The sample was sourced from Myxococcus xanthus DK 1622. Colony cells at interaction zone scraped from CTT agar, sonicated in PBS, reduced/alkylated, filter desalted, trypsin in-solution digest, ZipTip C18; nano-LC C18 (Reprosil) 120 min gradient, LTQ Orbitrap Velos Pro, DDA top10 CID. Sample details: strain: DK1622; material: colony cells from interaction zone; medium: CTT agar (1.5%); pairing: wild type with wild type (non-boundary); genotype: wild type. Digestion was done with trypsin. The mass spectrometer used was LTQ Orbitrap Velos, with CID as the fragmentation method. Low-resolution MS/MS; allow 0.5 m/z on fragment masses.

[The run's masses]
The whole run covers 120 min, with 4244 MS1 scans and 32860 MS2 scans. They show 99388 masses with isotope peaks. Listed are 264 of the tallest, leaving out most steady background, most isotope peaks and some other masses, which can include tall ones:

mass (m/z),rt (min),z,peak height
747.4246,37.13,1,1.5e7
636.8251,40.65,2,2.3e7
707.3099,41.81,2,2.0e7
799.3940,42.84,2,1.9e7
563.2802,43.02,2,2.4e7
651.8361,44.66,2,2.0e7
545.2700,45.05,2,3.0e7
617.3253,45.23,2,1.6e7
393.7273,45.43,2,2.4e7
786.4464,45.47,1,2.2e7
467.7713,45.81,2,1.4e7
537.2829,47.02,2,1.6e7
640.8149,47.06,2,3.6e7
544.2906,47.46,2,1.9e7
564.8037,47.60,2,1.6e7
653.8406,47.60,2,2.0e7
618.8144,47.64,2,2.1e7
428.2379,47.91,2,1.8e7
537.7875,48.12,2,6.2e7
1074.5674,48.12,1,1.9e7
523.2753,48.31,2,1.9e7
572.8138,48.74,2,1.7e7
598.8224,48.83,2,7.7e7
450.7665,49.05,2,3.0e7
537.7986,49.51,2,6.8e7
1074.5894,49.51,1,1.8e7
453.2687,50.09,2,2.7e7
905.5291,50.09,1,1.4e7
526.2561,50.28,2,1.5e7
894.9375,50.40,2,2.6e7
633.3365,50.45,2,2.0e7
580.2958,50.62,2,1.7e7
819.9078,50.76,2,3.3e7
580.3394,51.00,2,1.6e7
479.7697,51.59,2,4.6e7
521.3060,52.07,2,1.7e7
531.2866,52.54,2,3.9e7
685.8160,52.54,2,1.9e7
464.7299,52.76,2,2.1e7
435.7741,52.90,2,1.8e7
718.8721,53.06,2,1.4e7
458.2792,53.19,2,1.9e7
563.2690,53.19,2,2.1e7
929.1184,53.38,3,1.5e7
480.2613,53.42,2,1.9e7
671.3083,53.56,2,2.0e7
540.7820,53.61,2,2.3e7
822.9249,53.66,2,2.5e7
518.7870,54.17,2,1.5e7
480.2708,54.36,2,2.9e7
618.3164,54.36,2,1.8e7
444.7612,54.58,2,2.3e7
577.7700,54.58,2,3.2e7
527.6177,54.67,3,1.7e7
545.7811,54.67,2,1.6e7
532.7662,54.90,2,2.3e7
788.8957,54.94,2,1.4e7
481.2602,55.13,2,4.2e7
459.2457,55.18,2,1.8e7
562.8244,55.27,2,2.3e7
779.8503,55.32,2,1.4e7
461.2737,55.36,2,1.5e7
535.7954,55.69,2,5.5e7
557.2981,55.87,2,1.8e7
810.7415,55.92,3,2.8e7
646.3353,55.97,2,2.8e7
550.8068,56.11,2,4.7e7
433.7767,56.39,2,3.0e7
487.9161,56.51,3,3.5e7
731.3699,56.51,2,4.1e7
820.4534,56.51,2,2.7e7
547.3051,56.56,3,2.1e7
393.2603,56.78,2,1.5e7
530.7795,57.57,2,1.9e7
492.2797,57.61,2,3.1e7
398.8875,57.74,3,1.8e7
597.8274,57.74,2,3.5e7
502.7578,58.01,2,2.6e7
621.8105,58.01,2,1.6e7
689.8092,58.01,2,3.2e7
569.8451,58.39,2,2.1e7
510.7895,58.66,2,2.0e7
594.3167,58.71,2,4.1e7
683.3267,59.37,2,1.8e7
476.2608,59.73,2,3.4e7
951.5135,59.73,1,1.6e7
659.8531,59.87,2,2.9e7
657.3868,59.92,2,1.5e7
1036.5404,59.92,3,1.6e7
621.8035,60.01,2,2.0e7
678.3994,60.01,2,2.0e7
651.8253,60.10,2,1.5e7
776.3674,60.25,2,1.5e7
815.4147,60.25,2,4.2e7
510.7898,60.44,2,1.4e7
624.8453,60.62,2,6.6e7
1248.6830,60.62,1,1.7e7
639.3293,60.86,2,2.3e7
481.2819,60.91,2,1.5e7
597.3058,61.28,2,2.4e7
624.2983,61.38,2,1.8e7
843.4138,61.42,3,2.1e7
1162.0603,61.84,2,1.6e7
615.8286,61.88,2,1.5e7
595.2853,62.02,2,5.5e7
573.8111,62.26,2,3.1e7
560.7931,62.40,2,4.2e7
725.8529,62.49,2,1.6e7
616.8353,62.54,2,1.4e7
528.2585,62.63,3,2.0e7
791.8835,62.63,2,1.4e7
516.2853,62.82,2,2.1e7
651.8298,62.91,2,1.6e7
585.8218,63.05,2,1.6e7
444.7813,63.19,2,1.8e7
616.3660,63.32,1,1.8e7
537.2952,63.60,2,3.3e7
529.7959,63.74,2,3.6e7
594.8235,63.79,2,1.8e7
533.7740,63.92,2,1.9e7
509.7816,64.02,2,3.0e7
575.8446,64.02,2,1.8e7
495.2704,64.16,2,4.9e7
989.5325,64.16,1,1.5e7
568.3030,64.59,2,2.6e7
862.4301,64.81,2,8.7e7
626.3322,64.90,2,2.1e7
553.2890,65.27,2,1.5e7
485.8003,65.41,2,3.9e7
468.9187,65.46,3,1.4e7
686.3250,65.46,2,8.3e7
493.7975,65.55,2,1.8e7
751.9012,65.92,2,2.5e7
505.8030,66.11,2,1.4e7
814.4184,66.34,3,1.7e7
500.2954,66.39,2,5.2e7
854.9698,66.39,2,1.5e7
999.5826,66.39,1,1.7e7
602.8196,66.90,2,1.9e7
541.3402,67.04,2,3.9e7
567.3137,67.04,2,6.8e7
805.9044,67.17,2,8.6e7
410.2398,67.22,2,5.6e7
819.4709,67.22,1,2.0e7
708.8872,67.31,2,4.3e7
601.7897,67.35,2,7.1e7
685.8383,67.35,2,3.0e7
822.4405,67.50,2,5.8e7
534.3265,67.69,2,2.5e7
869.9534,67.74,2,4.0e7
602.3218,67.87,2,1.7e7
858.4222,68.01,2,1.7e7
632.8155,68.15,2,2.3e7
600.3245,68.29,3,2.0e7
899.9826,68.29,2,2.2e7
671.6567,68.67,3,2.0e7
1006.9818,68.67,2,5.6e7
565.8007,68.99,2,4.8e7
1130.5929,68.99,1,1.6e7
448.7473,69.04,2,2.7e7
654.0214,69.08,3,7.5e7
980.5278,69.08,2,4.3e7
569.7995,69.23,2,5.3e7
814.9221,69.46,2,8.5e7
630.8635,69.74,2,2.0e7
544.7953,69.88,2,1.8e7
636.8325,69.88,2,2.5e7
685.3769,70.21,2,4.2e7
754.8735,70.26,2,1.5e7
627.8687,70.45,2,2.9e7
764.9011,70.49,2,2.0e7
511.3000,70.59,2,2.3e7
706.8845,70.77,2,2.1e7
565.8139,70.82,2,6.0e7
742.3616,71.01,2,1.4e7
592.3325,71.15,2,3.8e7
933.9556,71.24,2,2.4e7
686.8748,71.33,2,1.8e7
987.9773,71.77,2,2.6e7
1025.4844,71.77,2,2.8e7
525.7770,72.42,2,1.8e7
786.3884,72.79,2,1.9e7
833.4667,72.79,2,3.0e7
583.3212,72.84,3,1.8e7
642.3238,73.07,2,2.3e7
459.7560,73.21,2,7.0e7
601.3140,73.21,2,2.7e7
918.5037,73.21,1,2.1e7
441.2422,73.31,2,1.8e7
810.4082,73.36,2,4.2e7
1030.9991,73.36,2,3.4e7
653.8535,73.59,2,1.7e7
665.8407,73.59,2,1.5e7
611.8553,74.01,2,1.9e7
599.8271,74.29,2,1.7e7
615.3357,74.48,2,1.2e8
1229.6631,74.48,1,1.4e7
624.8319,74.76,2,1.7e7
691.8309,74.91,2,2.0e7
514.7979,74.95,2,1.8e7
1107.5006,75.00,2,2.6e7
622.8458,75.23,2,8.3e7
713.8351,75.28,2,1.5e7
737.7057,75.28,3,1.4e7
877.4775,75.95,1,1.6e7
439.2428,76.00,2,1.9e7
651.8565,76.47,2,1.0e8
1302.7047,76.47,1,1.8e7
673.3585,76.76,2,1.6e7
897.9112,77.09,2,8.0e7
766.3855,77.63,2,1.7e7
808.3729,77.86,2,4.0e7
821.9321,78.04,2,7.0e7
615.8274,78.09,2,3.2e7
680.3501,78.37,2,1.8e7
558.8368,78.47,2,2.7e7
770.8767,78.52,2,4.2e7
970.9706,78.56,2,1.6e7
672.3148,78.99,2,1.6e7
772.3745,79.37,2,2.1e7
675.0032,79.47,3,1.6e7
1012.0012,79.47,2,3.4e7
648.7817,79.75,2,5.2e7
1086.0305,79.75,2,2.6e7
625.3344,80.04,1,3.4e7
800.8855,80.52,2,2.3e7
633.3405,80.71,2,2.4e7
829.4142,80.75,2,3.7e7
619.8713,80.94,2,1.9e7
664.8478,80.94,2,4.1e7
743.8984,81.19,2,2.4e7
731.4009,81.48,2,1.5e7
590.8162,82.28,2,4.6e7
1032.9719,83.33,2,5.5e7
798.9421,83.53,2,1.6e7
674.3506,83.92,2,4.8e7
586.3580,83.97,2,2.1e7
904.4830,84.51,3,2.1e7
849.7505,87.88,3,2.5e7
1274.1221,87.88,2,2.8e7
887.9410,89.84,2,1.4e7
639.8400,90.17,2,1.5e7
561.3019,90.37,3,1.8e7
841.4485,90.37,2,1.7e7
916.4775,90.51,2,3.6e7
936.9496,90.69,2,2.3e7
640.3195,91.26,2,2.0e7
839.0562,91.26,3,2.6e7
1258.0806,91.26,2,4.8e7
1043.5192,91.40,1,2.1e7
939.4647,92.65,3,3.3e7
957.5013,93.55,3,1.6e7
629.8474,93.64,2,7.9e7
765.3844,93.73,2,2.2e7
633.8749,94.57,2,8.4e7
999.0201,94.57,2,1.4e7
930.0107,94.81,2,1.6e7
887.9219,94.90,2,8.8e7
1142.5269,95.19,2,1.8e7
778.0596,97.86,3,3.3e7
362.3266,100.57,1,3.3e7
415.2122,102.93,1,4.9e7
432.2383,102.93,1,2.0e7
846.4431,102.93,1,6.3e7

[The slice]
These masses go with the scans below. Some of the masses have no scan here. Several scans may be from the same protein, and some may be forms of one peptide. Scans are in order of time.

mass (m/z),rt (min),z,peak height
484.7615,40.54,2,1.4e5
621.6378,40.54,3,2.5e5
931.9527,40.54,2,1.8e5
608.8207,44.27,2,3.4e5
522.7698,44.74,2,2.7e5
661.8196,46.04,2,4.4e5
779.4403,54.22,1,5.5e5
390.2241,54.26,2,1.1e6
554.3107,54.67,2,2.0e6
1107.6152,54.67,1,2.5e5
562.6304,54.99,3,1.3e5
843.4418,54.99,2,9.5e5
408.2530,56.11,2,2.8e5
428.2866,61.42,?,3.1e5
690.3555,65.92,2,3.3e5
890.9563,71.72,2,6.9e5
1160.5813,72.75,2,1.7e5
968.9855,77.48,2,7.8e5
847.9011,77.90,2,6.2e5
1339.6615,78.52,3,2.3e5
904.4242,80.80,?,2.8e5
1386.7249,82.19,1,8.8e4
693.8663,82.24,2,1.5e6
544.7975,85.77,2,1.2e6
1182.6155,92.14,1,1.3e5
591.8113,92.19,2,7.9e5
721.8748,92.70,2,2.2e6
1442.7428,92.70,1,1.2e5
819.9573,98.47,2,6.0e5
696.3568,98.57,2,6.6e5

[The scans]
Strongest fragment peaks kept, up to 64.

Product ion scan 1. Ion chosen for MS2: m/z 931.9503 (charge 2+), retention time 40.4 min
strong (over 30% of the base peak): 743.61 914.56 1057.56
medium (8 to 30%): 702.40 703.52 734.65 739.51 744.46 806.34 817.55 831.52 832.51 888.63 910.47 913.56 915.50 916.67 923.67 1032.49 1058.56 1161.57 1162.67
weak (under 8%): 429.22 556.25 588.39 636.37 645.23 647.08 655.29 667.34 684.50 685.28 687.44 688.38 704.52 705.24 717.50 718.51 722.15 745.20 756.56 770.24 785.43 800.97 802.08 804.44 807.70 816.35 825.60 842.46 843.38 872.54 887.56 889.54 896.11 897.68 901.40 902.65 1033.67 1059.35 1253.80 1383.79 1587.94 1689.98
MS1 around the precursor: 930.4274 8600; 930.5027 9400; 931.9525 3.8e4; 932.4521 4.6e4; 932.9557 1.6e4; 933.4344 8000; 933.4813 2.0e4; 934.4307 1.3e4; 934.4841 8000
Best match: VYDSQGRPEEGAQAVTR (99%)
Fragment assignments:
y7 702.40
y8 831.52
y10 1057.56
y14(2+) 743.61
y15(2+) 800.97
b7 806.34
b9 1032.49
b10 1161.57
y4-NH3 429.22
y5-H2O 556.25
y14-H2O(2+) 734.65
y7 iso1 703.52
y8 iso1 832.51
b9 iso1 1033.67
y10 iso1 1058.56
b10 iso1 1162.67

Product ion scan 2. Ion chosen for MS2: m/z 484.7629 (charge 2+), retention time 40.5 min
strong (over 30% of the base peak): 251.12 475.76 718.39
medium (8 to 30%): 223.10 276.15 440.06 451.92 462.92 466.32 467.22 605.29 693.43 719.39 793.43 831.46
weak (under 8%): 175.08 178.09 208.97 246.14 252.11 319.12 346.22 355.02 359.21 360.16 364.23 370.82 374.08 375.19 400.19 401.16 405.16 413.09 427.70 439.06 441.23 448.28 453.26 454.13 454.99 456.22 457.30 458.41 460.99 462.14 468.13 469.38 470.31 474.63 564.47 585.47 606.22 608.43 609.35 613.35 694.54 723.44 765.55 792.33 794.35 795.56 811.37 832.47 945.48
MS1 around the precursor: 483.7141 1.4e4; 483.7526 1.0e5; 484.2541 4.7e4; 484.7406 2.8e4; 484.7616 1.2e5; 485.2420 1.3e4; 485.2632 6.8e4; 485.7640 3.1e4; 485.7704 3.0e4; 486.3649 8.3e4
Best match: HLLEAETR (99%)
Fragment assignments:
y1 175.08
y2 276.15
y3 405.16
y5 605.29
y6 718.39
y7 831.46
b2 251.12
b3 364.23
b6 693.43
b3-H2O 346.22
a2 223.10
precursor-H2O(2+) 475.76
y5 iso1 606.22
b6 iso1 694.54
y6 iso1 719.39
y7 iso1 832.47

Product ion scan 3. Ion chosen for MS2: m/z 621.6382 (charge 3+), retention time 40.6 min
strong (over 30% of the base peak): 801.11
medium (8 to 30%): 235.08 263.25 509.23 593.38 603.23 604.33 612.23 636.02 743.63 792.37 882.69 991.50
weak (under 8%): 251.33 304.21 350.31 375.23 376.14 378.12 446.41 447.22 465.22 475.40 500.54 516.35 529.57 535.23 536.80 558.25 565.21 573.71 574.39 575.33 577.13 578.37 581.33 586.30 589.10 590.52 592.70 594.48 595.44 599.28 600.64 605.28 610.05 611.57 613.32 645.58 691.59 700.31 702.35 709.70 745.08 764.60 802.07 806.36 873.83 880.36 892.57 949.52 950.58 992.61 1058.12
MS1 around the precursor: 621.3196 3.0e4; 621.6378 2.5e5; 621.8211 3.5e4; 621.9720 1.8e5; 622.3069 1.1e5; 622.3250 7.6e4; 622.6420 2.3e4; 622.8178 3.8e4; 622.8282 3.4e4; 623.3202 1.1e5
The same neutral mass as scan 1, in a different charge state and at about the same time. The peaks in common include that scan's b7, y7, y14(2+) and y15(2+).
Best match: VYDSQGRPEEGAQAVTR (99%)
Fragment assignments:
y3 375.23
y4 446.41
y5 574.39
y7 702.35
y12(2+) 636.02
y14(2+) 743.63
y15(2+) 801.11
y16(2+) 882.69
b2 263.25
b3 378.12
b4 465.22
b5 593.38
b7 806.36
b10(2+) 581.33
b14(2+) 745.08
a2 235.08
a3 350.31
y15-H2O(2+) or y15-NH3(2+) 792.37
y3 iso1 376.14
b5 iso1 594.48

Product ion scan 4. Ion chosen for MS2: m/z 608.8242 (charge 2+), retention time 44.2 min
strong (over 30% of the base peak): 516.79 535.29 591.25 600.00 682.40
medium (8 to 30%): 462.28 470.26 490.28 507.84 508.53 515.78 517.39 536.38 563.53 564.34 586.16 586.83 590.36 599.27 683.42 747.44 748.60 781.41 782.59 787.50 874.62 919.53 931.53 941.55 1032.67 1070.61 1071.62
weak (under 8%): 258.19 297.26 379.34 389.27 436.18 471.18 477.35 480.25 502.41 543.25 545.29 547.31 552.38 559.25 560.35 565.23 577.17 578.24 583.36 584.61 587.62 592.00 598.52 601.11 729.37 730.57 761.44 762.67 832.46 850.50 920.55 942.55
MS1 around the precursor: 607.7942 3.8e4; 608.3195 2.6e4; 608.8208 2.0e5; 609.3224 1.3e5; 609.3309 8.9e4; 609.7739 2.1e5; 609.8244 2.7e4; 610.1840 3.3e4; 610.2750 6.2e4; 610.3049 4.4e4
Best match: VTLRPDVC[+57.0215]EK (99%)
Fragment assignments:
y3 436.18
y4 535.29
y6 747.44
b4 470.26
b6 682.40
b7 781.41
b8 941.55
b9 1070.61
y2-H2O 258.19
y6-H2O 729.37
precursor-H2O(2+) 600.00
b4 iso1 471.18
y4 iso1 536.38
b6 iso1 683.42
b7 iso1 782.59
b8 iso1 942.55
b9 iso1 1071.62

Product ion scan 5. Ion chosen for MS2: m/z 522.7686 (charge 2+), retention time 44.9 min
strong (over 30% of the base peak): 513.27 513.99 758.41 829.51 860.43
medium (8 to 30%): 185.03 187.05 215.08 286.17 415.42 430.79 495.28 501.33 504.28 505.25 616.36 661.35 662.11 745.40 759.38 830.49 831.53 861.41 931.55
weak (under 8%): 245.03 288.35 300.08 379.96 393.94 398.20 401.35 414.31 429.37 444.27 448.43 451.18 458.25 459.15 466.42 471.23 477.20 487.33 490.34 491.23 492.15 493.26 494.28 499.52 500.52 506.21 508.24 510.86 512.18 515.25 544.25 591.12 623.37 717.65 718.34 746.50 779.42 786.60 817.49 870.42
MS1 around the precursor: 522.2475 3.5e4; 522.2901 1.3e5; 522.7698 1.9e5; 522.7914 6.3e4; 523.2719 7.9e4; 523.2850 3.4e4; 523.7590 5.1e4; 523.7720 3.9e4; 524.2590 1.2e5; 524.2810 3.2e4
Best match: LADEDGGVIR (99%)
Fragment assignments:
y2 288.35
y4 444.27
y5 501.33
y6 616.36
y7 745.40
y8 860.43
y8(2+) 430.79
y9 931.55
b2 185.03
b3 300.08
b5 544.25
b9 870.42
precursor-H2O(2+) 513.99
y7 iso1 746.50
y8 iso1 861.41

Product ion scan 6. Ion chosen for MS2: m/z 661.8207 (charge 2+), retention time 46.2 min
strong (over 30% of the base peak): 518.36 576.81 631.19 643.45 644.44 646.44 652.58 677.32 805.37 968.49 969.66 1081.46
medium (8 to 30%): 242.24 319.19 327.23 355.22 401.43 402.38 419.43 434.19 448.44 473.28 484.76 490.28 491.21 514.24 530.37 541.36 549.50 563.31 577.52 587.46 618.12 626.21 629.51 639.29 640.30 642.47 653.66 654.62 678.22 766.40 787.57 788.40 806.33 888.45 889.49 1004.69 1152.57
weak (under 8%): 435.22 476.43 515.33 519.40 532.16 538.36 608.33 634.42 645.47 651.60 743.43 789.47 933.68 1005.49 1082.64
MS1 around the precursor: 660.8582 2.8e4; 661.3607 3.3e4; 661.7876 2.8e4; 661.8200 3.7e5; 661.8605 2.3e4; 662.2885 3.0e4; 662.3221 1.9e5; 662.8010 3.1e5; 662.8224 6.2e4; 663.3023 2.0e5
Best match: AVALYQNEDSGR (99%)
Fragment assignments:
y3 319.19
y4 434.19
y5 563.31
y6 677.32
y7 805.37
y8 968.49
y8(2+) 484.76
y9 1081.46
y9(2+) 541.36
y10 1152.57
y10(2+) 576.81
b3 242.24
b4 355.22
b5 518.36
b6 646.44
y7-NH3 788.40
b7-NH3 743.43
a4 327.23
a5 490.28
precursor-H2O(2+) 652.58
b5 iso1 519.40
y6 iso1 678.22
y7-NH3 iso1 789.47
y7 iso1 806.33
y8 iso1 969.66
y9 iso1 1082.64

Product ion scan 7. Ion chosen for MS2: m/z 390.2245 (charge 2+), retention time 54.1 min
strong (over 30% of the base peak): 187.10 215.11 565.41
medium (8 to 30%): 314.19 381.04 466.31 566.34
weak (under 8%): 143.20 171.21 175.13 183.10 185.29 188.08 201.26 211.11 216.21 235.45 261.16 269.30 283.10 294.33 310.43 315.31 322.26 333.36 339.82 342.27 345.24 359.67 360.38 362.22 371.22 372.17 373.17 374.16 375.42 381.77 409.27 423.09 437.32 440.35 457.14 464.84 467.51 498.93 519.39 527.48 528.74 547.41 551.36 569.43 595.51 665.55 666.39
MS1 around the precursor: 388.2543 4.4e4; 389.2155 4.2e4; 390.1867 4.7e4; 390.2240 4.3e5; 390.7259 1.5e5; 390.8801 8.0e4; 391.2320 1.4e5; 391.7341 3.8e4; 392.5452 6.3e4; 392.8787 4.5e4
Best match: TLVGSFR (99%)
Fragment assignments:
y1 175.13
y2 322.26
y3 409.27
y4 466.31
y5 565.41
b2 215.11
b3 314.19
b4 371.22
a2 187.10
precursor-H2O(2+) 381.04
y4 iso1 467.51
y5 iso1 566.34

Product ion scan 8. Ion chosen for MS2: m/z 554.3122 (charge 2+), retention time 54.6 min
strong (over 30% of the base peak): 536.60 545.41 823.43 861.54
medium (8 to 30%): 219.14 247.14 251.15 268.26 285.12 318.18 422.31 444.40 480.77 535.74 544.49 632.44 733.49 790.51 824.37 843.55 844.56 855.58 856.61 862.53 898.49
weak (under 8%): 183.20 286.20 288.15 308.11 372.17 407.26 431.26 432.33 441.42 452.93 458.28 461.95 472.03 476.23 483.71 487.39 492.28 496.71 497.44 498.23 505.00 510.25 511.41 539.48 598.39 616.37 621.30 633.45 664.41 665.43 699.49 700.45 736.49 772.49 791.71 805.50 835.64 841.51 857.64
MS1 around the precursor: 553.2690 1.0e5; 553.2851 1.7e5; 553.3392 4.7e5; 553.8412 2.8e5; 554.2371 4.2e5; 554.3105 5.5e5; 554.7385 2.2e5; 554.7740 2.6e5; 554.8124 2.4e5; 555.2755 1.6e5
Best match: VFAGTSTGVLR (99%)
Fragment assignments:
y2 288.15
y4 444.40
y6 632.44
y7 733.49
y8 790.51
y9 861.54
y9(2+) 431.26
b2 247.14
b3 318.18
b5 476.23
b7 664.41
y8-H2O 772.49
y9-H2O 843.55
y9-H2O(2+) 422.31
b5-H2O 458.28
a2 219.14
y6 iso1 633.45
y9 iso1 862.53

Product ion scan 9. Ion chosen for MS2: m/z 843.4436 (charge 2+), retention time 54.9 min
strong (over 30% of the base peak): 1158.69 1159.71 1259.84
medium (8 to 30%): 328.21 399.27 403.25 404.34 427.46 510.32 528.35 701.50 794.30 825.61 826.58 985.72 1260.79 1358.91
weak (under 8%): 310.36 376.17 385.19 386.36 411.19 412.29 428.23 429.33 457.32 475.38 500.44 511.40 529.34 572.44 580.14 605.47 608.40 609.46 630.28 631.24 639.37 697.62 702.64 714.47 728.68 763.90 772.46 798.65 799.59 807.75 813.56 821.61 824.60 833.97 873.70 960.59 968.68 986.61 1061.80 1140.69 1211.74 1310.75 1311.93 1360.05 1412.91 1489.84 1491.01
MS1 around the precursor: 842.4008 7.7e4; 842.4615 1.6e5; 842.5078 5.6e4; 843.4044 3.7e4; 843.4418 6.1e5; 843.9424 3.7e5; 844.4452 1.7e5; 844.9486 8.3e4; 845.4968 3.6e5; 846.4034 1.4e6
Best match: VPMVTPTSTAPEVTQK (99%)
Fragment assignments:
y3 376.17
y4 475.38
y6 701.50
y7 772.46
y8 873.70
y9 960.59
y10 1061.80
y11 1158.69
y11(2+) 580.14
y12 1259.84
y13 1358.91
y14 1489.84
y15(2+) 794.30
b3 328.21
b4 427.46
b5 528.35
b8 813.56
b10 985.72
b12 1211.74
b13 1310.75
y4-H2O 457.32
y11-H2O 1140.69
b3-H2O 310.36
b5-H2O 510.32
a4 399.27
a5 500.44
b5-H2O iso1 511.40
b5 iso1 529.34
y6 iso1 702.64
b10 iso1 986.61
y11 iso1 1159.71
y12 iso1 1260.79
b13 iso1 1311.93
y13 iso1 1360.05
y14 iso1 1491.01

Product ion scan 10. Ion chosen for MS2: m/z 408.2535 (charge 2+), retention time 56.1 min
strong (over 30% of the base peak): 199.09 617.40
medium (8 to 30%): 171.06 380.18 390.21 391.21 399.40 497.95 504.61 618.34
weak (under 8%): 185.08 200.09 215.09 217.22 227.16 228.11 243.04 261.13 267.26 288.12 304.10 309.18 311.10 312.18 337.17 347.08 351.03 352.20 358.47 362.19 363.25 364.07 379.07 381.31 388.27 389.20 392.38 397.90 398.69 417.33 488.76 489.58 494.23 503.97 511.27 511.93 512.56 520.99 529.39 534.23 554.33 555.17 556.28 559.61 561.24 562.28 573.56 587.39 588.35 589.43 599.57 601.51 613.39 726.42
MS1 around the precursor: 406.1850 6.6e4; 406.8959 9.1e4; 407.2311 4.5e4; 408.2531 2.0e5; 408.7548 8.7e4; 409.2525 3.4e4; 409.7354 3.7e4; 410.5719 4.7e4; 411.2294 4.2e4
Best match: VVLSEIR (98%)
Fragment assignments:
y3 417.33
y5 617.40
b2 199.09
b3 312.18
a2 171.06
y5 iso1 618.34

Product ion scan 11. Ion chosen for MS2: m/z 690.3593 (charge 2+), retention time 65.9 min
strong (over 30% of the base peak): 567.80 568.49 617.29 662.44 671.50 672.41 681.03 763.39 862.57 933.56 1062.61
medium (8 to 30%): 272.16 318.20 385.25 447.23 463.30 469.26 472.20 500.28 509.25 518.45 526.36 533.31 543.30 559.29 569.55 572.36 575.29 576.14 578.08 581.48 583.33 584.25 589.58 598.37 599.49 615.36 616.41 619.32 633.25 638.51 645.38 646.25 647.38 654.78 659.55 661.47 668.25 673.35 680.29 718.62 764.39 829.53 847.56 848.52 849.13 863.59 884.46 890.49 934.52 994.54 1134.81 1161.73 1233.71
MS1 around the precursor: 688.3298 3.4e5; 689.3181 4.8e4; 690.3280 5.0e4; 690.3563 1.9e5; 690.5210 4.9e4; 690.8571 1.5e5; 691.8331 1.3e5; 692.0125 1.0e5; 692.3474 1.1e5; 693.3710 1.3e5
Best match: FAVEAVTESEGLK (99%)
Fragment assignments:
y5 533.31
y6 662.44
y7 763.39
y8 862.57
y9 933.56
y10 1062.61
y11 1161.73
y11(2+) 581.48
b3 318.20
b4 447.23
b5 518.45
b8 847.56
b12 1233.71
y6-NH3 645.38
b5-H2O 500.28
b8-H2O 829.53
b6 or y12(2+) 617.29
precursor-H2O(2+) 681.03
y7 iso1 764.39
y8 iso1 863.59

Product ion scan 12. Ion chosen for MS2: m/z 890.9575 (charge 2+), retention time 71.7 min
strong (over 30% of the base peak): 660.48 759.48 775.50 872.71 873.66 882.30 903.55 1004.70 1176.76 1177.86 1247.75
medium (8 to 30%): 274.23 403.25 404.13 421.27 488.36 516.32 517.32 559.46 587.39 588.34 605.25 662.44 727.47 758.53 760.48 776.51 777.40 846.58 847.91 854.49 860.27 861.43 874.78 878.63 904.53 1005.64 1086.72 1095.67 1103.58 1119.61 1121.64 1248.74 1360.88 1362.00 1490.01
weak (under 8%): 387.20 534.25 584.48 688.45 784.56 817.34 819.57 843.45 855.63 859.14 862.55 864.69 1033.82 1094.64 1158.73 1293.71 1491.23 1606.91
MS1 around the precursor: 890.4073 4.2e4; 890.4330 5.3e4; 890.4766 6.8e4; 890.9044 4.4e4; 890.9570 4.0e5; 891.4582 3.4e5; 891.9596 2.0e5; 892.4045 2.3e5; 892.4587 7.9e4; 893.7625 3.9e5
Best match: QYELAGDTGSVTATLVR (99%)
Fragment assignments:
y3 387.20
y4 488.36
y5 559.46
y6 660.48
y7 759.48
y8 846.58
y9 903.55
y10 1004.70
y11 1119.61
y12 1176.76
y13 1247.75
y14 1360.88
y15 1490.01
b3 421.27
b4 534.25
b5 605.25
b6 662.44
b7 777.40
b8 878.63
b11 1121.64
b13 1293.71
b16 1606.91
y12-H2O 1158.73
b3-H2O 403.25
b3-NH3 404.13
b4-H2O 516.32
b4-NH3 517.32
b5-H2O 587.39
b5-NH3 588.34
b11-H2O 1103.58
y2 or b2-H2O 274.23
precursor-H2O(2+) 882.30
y9 iso1 904.53
y10 iso1 1005.64
y12 iso1 1177.86
y13 iso1 1248.74
y14 iso1 1362.00

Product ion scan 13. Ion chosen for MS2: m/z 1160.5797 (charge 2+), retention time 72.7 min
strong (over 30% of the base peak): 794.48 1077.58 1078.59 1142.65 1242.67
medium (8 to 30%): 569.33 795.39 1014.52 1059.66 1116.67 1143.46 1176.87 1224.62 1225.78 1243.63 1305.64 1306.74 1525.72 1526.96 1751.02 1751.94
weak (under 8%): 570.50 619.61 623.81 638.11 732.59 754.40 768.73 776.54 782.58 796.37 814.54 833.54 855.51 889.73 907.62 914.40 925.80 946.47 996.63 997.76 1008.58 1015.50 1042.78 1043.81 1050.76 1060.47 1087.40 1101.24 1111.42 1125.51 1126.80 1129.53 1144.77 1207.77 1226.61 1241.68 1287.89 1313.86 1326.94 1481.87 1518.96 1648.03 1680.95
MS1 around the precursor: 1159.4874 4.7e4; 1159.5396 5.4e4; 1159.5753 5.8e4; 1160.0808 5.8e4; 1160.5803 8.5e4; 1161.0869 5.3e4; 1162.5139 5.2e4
Best match: LSPMSGVENVEVPGEPGAPPVEK as its M+1 isotope (90%)
Fragment assignments:
y5 569.33
y8 794.48
y11 1077.58
y13 1305.64
y15 1518.96
b10 1014.52
b12 1242.67
b15 1525.72
b18 1751.02
y8-H2O 776.54
y11-H2O 1059.66
b10-H2O 996.63
b11-H2O 1125.51
b12-H2O 1224.62
y5 iso1 570.50
y8 iso1 795.39
b10 iso1 1015.50
y11 iso1 1078.59
b12 iso1 1243.63
b18 iso1 1751.94

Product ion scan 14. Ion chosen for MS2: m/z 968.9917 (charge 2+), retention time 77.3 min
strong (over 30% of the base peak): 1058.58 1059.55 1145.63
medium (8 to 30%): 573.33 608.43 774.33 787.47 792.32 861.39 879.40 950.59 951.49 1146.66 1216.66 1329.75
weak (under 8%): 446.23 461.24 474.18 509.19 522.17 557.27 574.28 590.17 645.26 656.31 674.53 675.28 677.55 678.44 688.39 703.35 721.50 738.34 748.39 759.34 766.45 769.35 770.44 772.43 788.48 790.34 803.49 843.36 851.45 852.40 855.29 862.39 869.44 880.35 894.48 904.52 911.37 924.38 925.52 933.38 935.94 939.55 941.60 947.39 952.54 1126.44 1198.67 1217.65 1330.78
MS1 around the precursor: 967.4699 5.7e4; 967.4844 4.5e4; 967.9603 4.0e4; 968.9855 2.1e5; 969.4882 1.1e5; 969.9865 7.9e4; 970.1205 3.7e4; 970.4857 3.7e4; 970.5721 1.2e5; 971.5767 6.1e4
Best match: ESYEVIASPGPEGVTFVR (99%)
Fragment assignments:
y6 678.44
y8 904.52
y10 1058.58
y11 1145.63
y11(2+) 573.33
y12 1216.66
y13 1329.75
b4 509.19
b5 608.43
b6 721.50
b7 792.32
b8 879.40
y12-H2O 1198.67
b6-H2O 703.35
b7-H2O 774.33
b8-H2O 861.39
a8 851.45
b8-H2O iso1 862.39
b8 iso1 880.35
y10 iso1 1059.55
y11 iso1 1146.66
y12 iso1 1217.65
y13 iso1 1330.78

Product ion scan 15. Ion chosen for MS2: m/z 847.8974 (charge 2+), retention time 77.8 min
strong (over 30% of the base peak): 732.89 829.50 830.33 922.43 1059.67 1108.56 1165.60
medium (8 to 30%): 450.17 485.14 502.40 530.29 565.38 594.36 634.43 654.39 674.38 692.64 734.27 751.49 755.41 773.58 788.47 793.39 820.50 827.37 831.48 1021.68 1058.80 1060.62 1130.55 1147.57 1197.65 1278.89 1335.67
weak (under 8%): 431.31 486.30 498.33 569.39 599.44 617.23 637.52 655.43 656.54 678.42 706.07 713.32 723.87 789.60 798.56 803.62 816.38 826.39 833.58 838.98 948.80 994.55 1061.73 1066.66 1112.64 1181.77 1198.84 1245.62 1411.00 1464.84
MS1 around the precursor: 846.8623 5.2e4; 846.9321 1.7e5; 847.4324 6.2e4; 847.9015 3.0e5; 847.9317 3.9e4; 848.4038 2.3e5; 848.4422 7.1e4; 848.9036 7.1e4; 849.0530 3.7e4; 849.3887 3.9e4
Best match: VMEGLGSVEDIDTAMK (99%)
Fragment assignments:
y4 450.17
y5 565.38
y6 678.42
y7 793.39
y8 922.43
y9 1021.68
y10 1108.56
y11 1165.60
y13 1335.67
y14 1464.84
y14(2+) 732.89
y15(2+) 798.56
b5 530.29
b7 674.38
b11 1130.55
b12 1245.62
y11-H2O 1147.57
y14-H2O(2+) 723.87
b6-H2O 569.39
b8-H2O 755.41
b11-H2O 1112.64
a5 or y9-H2O(2+) 502.40
precursor-H2O(2+) 838.98

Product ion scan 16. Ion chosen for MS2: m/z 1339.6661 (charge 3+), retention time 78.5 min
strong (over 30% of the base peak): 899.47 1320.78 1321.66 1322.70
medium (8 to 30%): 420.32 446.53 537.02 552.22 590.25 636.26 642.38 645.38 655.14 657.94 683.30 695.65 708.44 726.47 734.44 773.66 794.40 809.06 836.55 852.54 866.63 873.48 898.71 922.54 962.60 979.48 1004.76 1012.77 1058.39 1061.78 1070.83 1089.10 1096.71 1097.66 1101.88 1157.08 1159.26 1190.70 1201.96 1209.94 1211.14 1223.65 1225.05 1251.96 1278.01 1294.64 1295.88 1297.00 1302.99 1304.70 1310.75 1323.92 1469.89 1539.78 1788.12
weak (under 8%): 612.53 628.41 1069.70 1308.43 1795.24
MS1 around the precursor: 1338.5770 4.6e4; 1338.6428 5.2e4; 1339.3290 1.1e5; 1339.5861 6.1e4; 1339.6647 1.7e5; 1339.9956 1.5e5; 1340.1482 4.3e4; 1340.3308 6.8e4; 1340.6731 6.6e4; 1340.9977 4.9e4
Best match: VPMVTPTSTAPEVTQKGDYIFRVC[+57.0215]FIDPFQGLAMAK as its M+2 isotope (40%); or VPMVTPTSTAPEVTQKGDYIFRVC[+57.0215]FIDPFQ[+0.9840]GLAMAK as its M+1 isotope (30%)
The 1 Da shift has two readings: isotope or deamidation.
Fragment assignments under the best match:
y4 420.32
y6 590.25
y9 962.60
y11 1190.70
y22(2+) 1302.99
y32(2+) 1795.24
b7 726.47
b13 1310.75
b15 1539.78
b20(2+) 1058.39
b26(2+) 1469.89
y12-NH3 1320.78
b7-H2O 708.44

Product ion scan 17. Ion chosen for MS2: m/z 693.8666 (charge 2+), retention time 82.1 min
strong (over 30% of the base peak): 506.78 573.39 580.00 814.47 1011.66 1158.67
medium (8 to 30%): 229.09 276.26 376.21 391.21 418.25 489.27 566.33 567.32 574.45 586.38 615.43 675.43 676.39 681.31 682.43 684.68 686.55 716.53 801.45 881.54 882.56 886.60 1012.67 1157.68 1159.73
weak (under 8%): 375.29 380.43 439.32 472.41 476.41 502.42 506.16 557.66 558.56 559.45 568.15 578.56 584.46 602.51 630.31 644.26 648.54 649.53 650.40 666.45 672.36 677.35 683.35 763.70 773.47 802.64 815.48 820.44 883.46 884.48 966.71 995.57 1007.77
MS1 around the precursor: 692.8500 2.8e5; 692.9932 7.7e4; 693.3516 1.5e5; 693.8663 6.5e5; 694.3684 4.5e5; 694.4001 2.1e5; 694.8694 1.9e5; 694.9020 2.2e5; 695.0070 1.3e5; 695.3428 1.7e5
Best match: VEFPLDLPAETR (99%)
Fragment assignments:
y2 276.26
y4 476.41
y5 573.39
y6 686.55
y7 801.45
y9 1011.66
y10 1158.67
y10(2+) 580.00
b2 229.09
b3 376.21
b5 586.38
b7 814.47
y5 iso1 574.45
y7 iso1 802.64
b7 iso1 815.48
y9 iso1 1012.67
y10 iso1 1159.73

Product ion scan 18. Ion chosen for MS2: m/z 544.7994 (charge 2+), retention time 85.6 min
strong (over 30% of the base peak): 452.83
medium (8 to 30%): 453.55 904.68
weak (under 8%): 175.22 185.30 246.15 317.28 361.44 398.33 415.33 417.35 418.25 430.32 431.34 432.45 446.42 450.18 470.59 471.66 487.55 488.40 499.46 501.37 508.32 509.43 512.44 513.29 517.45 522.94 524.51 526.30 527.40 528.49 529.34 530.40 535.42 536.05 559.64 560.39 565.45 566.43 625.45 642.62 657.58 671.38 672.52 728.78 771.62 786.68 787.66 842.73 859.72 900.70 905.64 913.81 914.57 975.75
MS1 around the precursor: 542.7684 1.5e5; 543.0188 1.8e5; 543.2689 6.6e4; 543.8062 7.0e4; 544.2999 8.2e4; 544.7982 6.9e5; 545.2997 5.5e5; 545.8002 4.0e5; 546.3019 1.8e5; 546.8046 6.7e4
Best match: IAPELFGWR (85%)
Fragment assignments:
y3 418.25
y4 565.45
y7 904.68
y7(2+) 452.83
b2 185.30
b5 524.51
b6 671.38
b7 728.78
b8 914.57
precursor-H2O(2+) 536.05
y4 iso1 566.43
b6 iso1 672.52
y7 iso1 905.64

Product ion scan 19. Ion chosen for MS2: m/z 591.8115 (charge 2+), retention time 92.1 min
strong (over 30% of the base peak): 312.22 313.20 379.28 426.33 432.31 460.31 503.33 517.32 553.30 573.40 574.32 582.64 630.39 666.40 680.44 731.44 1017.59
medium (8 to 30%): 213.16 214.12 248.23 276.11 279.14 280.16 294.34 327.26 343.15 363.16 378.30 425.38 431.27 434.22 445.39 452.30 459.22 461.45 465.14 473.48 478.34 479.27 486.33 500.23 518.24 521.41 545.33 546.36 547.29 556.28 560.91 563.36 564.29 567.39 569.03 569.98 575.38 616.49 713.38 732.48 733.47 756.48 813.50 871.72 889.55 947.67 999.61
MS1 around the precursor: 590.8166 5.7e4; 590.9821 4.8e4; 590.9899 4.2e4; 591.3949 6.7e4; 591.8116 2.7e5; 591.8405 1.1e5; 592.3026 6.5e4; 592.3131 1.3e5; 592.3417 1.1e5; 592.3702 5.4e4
Best match: IGAAGFLTGTQF (99%)
Fragment assignments:
y4 452.30
y5 553.30
y6 666.40
y7 813.50
b4 313.20
b6 517.32
b7 630.39
b8 731.44
b10 889.55
b11 1017.59
y4-H2O 434.22
b8-H2O 713.38
b11-H2O 999.61
precursor-H2O(2+) 582.64
b6 iso1 518.24
b8 iso1 732.48

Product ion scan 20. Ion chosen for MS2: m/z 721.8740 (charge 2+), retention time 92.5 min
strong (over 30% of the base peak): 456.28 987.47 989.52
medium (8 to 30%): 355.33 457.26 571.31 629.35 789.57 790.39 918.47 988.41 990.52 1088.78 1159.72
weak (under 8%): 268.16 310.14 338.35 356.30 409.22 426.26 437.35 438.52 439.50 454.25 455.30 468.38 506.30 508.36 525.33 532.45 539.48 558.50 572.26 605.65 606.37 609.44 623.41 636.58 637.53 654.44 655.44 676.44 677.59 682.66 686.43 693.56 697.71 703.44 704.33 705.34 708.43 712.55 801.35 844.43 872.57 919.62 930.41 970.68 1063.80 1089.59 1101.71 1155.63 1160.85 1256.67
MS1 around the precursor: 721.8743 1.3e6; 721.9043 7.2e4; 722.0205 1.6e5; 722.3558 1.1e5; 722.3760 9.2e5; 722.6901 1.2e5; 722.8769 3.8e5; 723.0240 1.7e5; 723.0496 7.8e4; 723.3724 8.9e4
Best match: WPAVAEAFDPALR (99%)
Fragment assignments:
y4 456.28
y5 571.31
y7 789.57
y8 918.47
y9 989.52
y10 1088.78
y11 1159.72
y12 1256.67
b3 355.33
b4 454.25
b5 525.33
b6 654.44
b8 872.57
b9 987.47
b11 1155.63
a4 426.26
a8 844.43
b3 iso1 356.30
b4 iso1 455.30
y4 iso1 457.26
y5 iso1 572.26
b6 iso1 655.44
y7 iso1 790.39
y8 iso1 919.62
b9 iso1 988.41
y9 iso1 990.52
y10 iso1 1089.59
y11 iso1 1160.85

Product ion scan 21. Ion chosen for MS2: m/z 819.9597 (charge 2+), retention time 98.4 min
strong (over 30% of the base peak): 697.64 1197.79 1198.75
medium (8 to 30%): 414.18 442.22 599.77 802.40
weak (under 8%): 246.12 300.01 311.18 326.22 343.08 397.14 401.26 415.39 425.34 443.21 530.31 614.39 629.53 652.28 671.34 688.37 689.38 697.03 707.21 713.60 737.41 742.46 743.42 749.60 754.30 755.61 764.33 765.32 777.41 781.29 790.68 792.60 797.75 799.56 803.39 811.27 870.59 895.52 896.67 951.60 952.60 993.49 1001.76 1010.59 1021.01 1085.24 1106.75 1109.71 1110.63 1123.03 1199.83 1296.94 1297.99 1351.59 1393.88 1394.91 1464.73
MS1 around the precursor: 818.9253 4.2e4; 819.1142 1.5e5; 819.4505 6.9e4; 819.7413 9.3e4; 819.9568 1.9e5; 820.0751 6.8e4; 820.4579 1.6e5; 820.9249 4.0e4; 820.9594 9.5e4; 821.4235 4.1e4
Best match: MNPVPVMQLVEIIR (50%); or MNPVPVMQLVELIR (50%)
The I/L forms fit the peaks equally well.
Fragment assignments under the best match:
y4 530.31
y5 629.53
y6 742.46
y7 870.59
y8 1001.76
y10 1197.79
y10(2+) 599.77
y12 1393.88
y12(2+) 697.64
b2 246.12
b3 343.08
b4 442.22
b9 1010.59
b13 1464.73
b4-NH3 425.34
a4 414.18
b4 iso1 443.21
y6 iso1 743.42
y10 iso1 1198.75
y12 iso1 1394.91

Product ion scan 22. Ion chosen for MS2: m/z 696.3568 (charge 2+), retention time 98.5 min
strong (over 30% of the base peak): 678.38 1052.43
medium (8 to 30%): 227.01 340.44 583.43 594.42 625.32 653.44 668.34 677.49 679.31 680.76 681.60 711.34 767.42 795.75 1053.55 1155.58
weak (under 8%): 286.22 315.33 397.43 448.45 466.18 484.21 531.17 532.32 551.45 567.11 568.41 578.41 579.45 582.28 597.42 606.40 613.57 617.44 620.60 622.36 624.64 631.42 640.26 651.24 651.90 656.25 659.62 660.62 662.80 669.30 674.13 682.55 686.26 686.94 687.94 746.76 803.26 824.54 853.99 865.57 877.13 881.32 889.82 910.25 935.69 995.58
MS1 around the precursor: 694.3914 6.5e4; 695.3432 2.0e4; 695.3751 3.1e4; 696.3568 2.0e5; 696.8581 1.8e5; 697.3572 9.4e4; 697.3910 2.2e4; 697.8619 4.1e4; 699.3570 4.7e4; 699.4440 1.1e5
Best match: ILIPMLNEAC[+57.0215]FA (99%)
Fragment assignments:
y3 397.43
y5 597.42
y6 711.34
y7 824.54
y9 1052.43
b3 340.44
b5 568.41
b6 681.60
b7 795.75
b9 995.58
b10 1155.58
b6 iso1 682.55
y9 iso1 1053.55

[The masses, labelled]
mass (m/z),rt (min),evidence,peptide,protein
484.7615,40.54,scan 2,HLLEAETR,uppP
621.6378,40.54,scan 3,VYDSQGRPEEGAQAVTR,Receptor family ligand-binding protein (Q1DD62)
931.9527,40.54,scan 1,VYDSQGRPEEGAQAVTR,Receptor family ligand-binding protein (Q1DD62)
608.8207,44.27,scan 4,VTLRPDVC[+57.0215]EK,Uncharacterized protein (Q1CWV6)
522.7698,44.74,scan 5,LADEDGGVIR,Phytase (Q1D1J7)
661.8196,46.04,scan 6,AVALYQNEDSGR,Phytase (Q1D1J7)
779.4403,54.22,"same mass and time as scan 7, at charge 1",TLVGSFR,Phytase (Q1D1J7)
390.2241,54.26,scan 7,TLVGSFR,Phytase (Q1D1J7)
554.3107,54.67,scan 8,VFAGTSTGVLR,Phytase (Q1D1J7)
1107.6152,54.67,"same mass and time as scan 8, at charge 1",VFAGTSTGVLR,Phytase (Q1D1J7)
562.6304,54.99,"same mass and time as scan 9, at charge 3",VPMVTPTSTAPEVTQK,Receptor family ligand-binding protein (Q1DD62)
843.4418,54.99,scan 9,VPMVTPTSTAPEVTQK,Receptor family ligand-binding protein (Q1DD62)
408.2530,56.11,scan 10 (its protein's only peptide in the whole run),VVLSEIR,Endonuclease GajA/Old nuclease/RecF-like AAA domain-containing protein (Q1D0Z7) (rests on one peptide)
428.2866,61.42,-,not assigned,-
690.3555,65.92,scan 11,FAVEAVTESEGLK,mmgB
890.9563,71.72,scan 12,QYELAGDTGSVTATLVR,Phytase (Q1D1J7)
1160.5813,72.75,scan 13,LSPMSGVENVEVPGEPGAPPVEK as its M+1 isotope,uppP
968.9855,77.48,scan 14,ESYEVIASPGPEGVTFVR,Uncharacterized protein (Q1CWV6)
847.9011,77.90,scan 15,VMEGLGSVEDIDTAMK,mmgB
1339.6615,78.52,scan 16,VPMVTPTSTAPEVTQKGDYIFRVC[+57.0215]FIDPFQGLAMAK as its M+2 isotope (only a guess),"Receptor family ligand-binding protein (Q1DD62), if the peptide is right"
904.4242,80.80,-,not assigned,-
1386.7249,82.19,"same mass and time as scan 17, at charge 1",VEFPLDLPAETR,Uncharacterized protein (Q1CWV6)
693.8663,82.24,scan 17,VEFPLDLPAETR,Uncharacterized protein (Q1CWV6)
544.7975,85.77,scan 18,IAPELFGWR,uppP
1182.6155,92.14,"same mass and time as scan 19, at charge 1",IGAAGFLTGTQF,Phytase (Q1D1J7)
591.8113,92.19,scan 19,IGAAGFLTGTQF,Phytase (Q1D1J7)
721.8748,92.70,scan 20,WPAVAEAFDPALR,Phytase (Q1D1J7)
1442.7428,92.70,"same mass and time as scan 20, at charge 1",WPAVAEAFDPALR,Phytase (Q1D1J7)
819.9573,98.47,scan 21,MNPVPVMQLVEIIR (I or L uncertain),mmgB
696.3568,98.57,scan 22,ILIPMLNEAC[+57.0215]FA,mmgB

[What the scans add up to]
- Scans 1, 3 and 9: 2 peptides of Receptor family ligand-binding protein (MXAN_1151, Q1DD62). These scans cover residues 51-67 and 98-113 of its 354 residues. Scan 16 may belong here too.
- Scans 2, 13 and 18: 3 peptides of Undecaprenyl-diphosphatase (uppP, Q1CY86). These scans cover residues 29-37, 208-215 and 271-293 of its 297 residues.
- Scans 4, 14 and 17: 3 peptides of Uncharacterized protein (MXAN_7004, Q1CWV6). These scans cover residues 46-57 and 97-124 of its 149 residues.
- Scans 5, 6, 7, 8, 12, 19 and 20: 7 peptides of Phytase (MXAN_5326, Q1D1J7). These scans cover residues 133-144, 146-157, 160-187, 278-294 and 334-346 of its 416 residues.
- Scans 11, 15, 21 and 22: 4 peptides of 3-hydroxybutyryl-CoA dehydrogenase (mmgB, Q1D5U1). These scans cover residues 85-97, 142-155 and 192-219 of its 282 residues.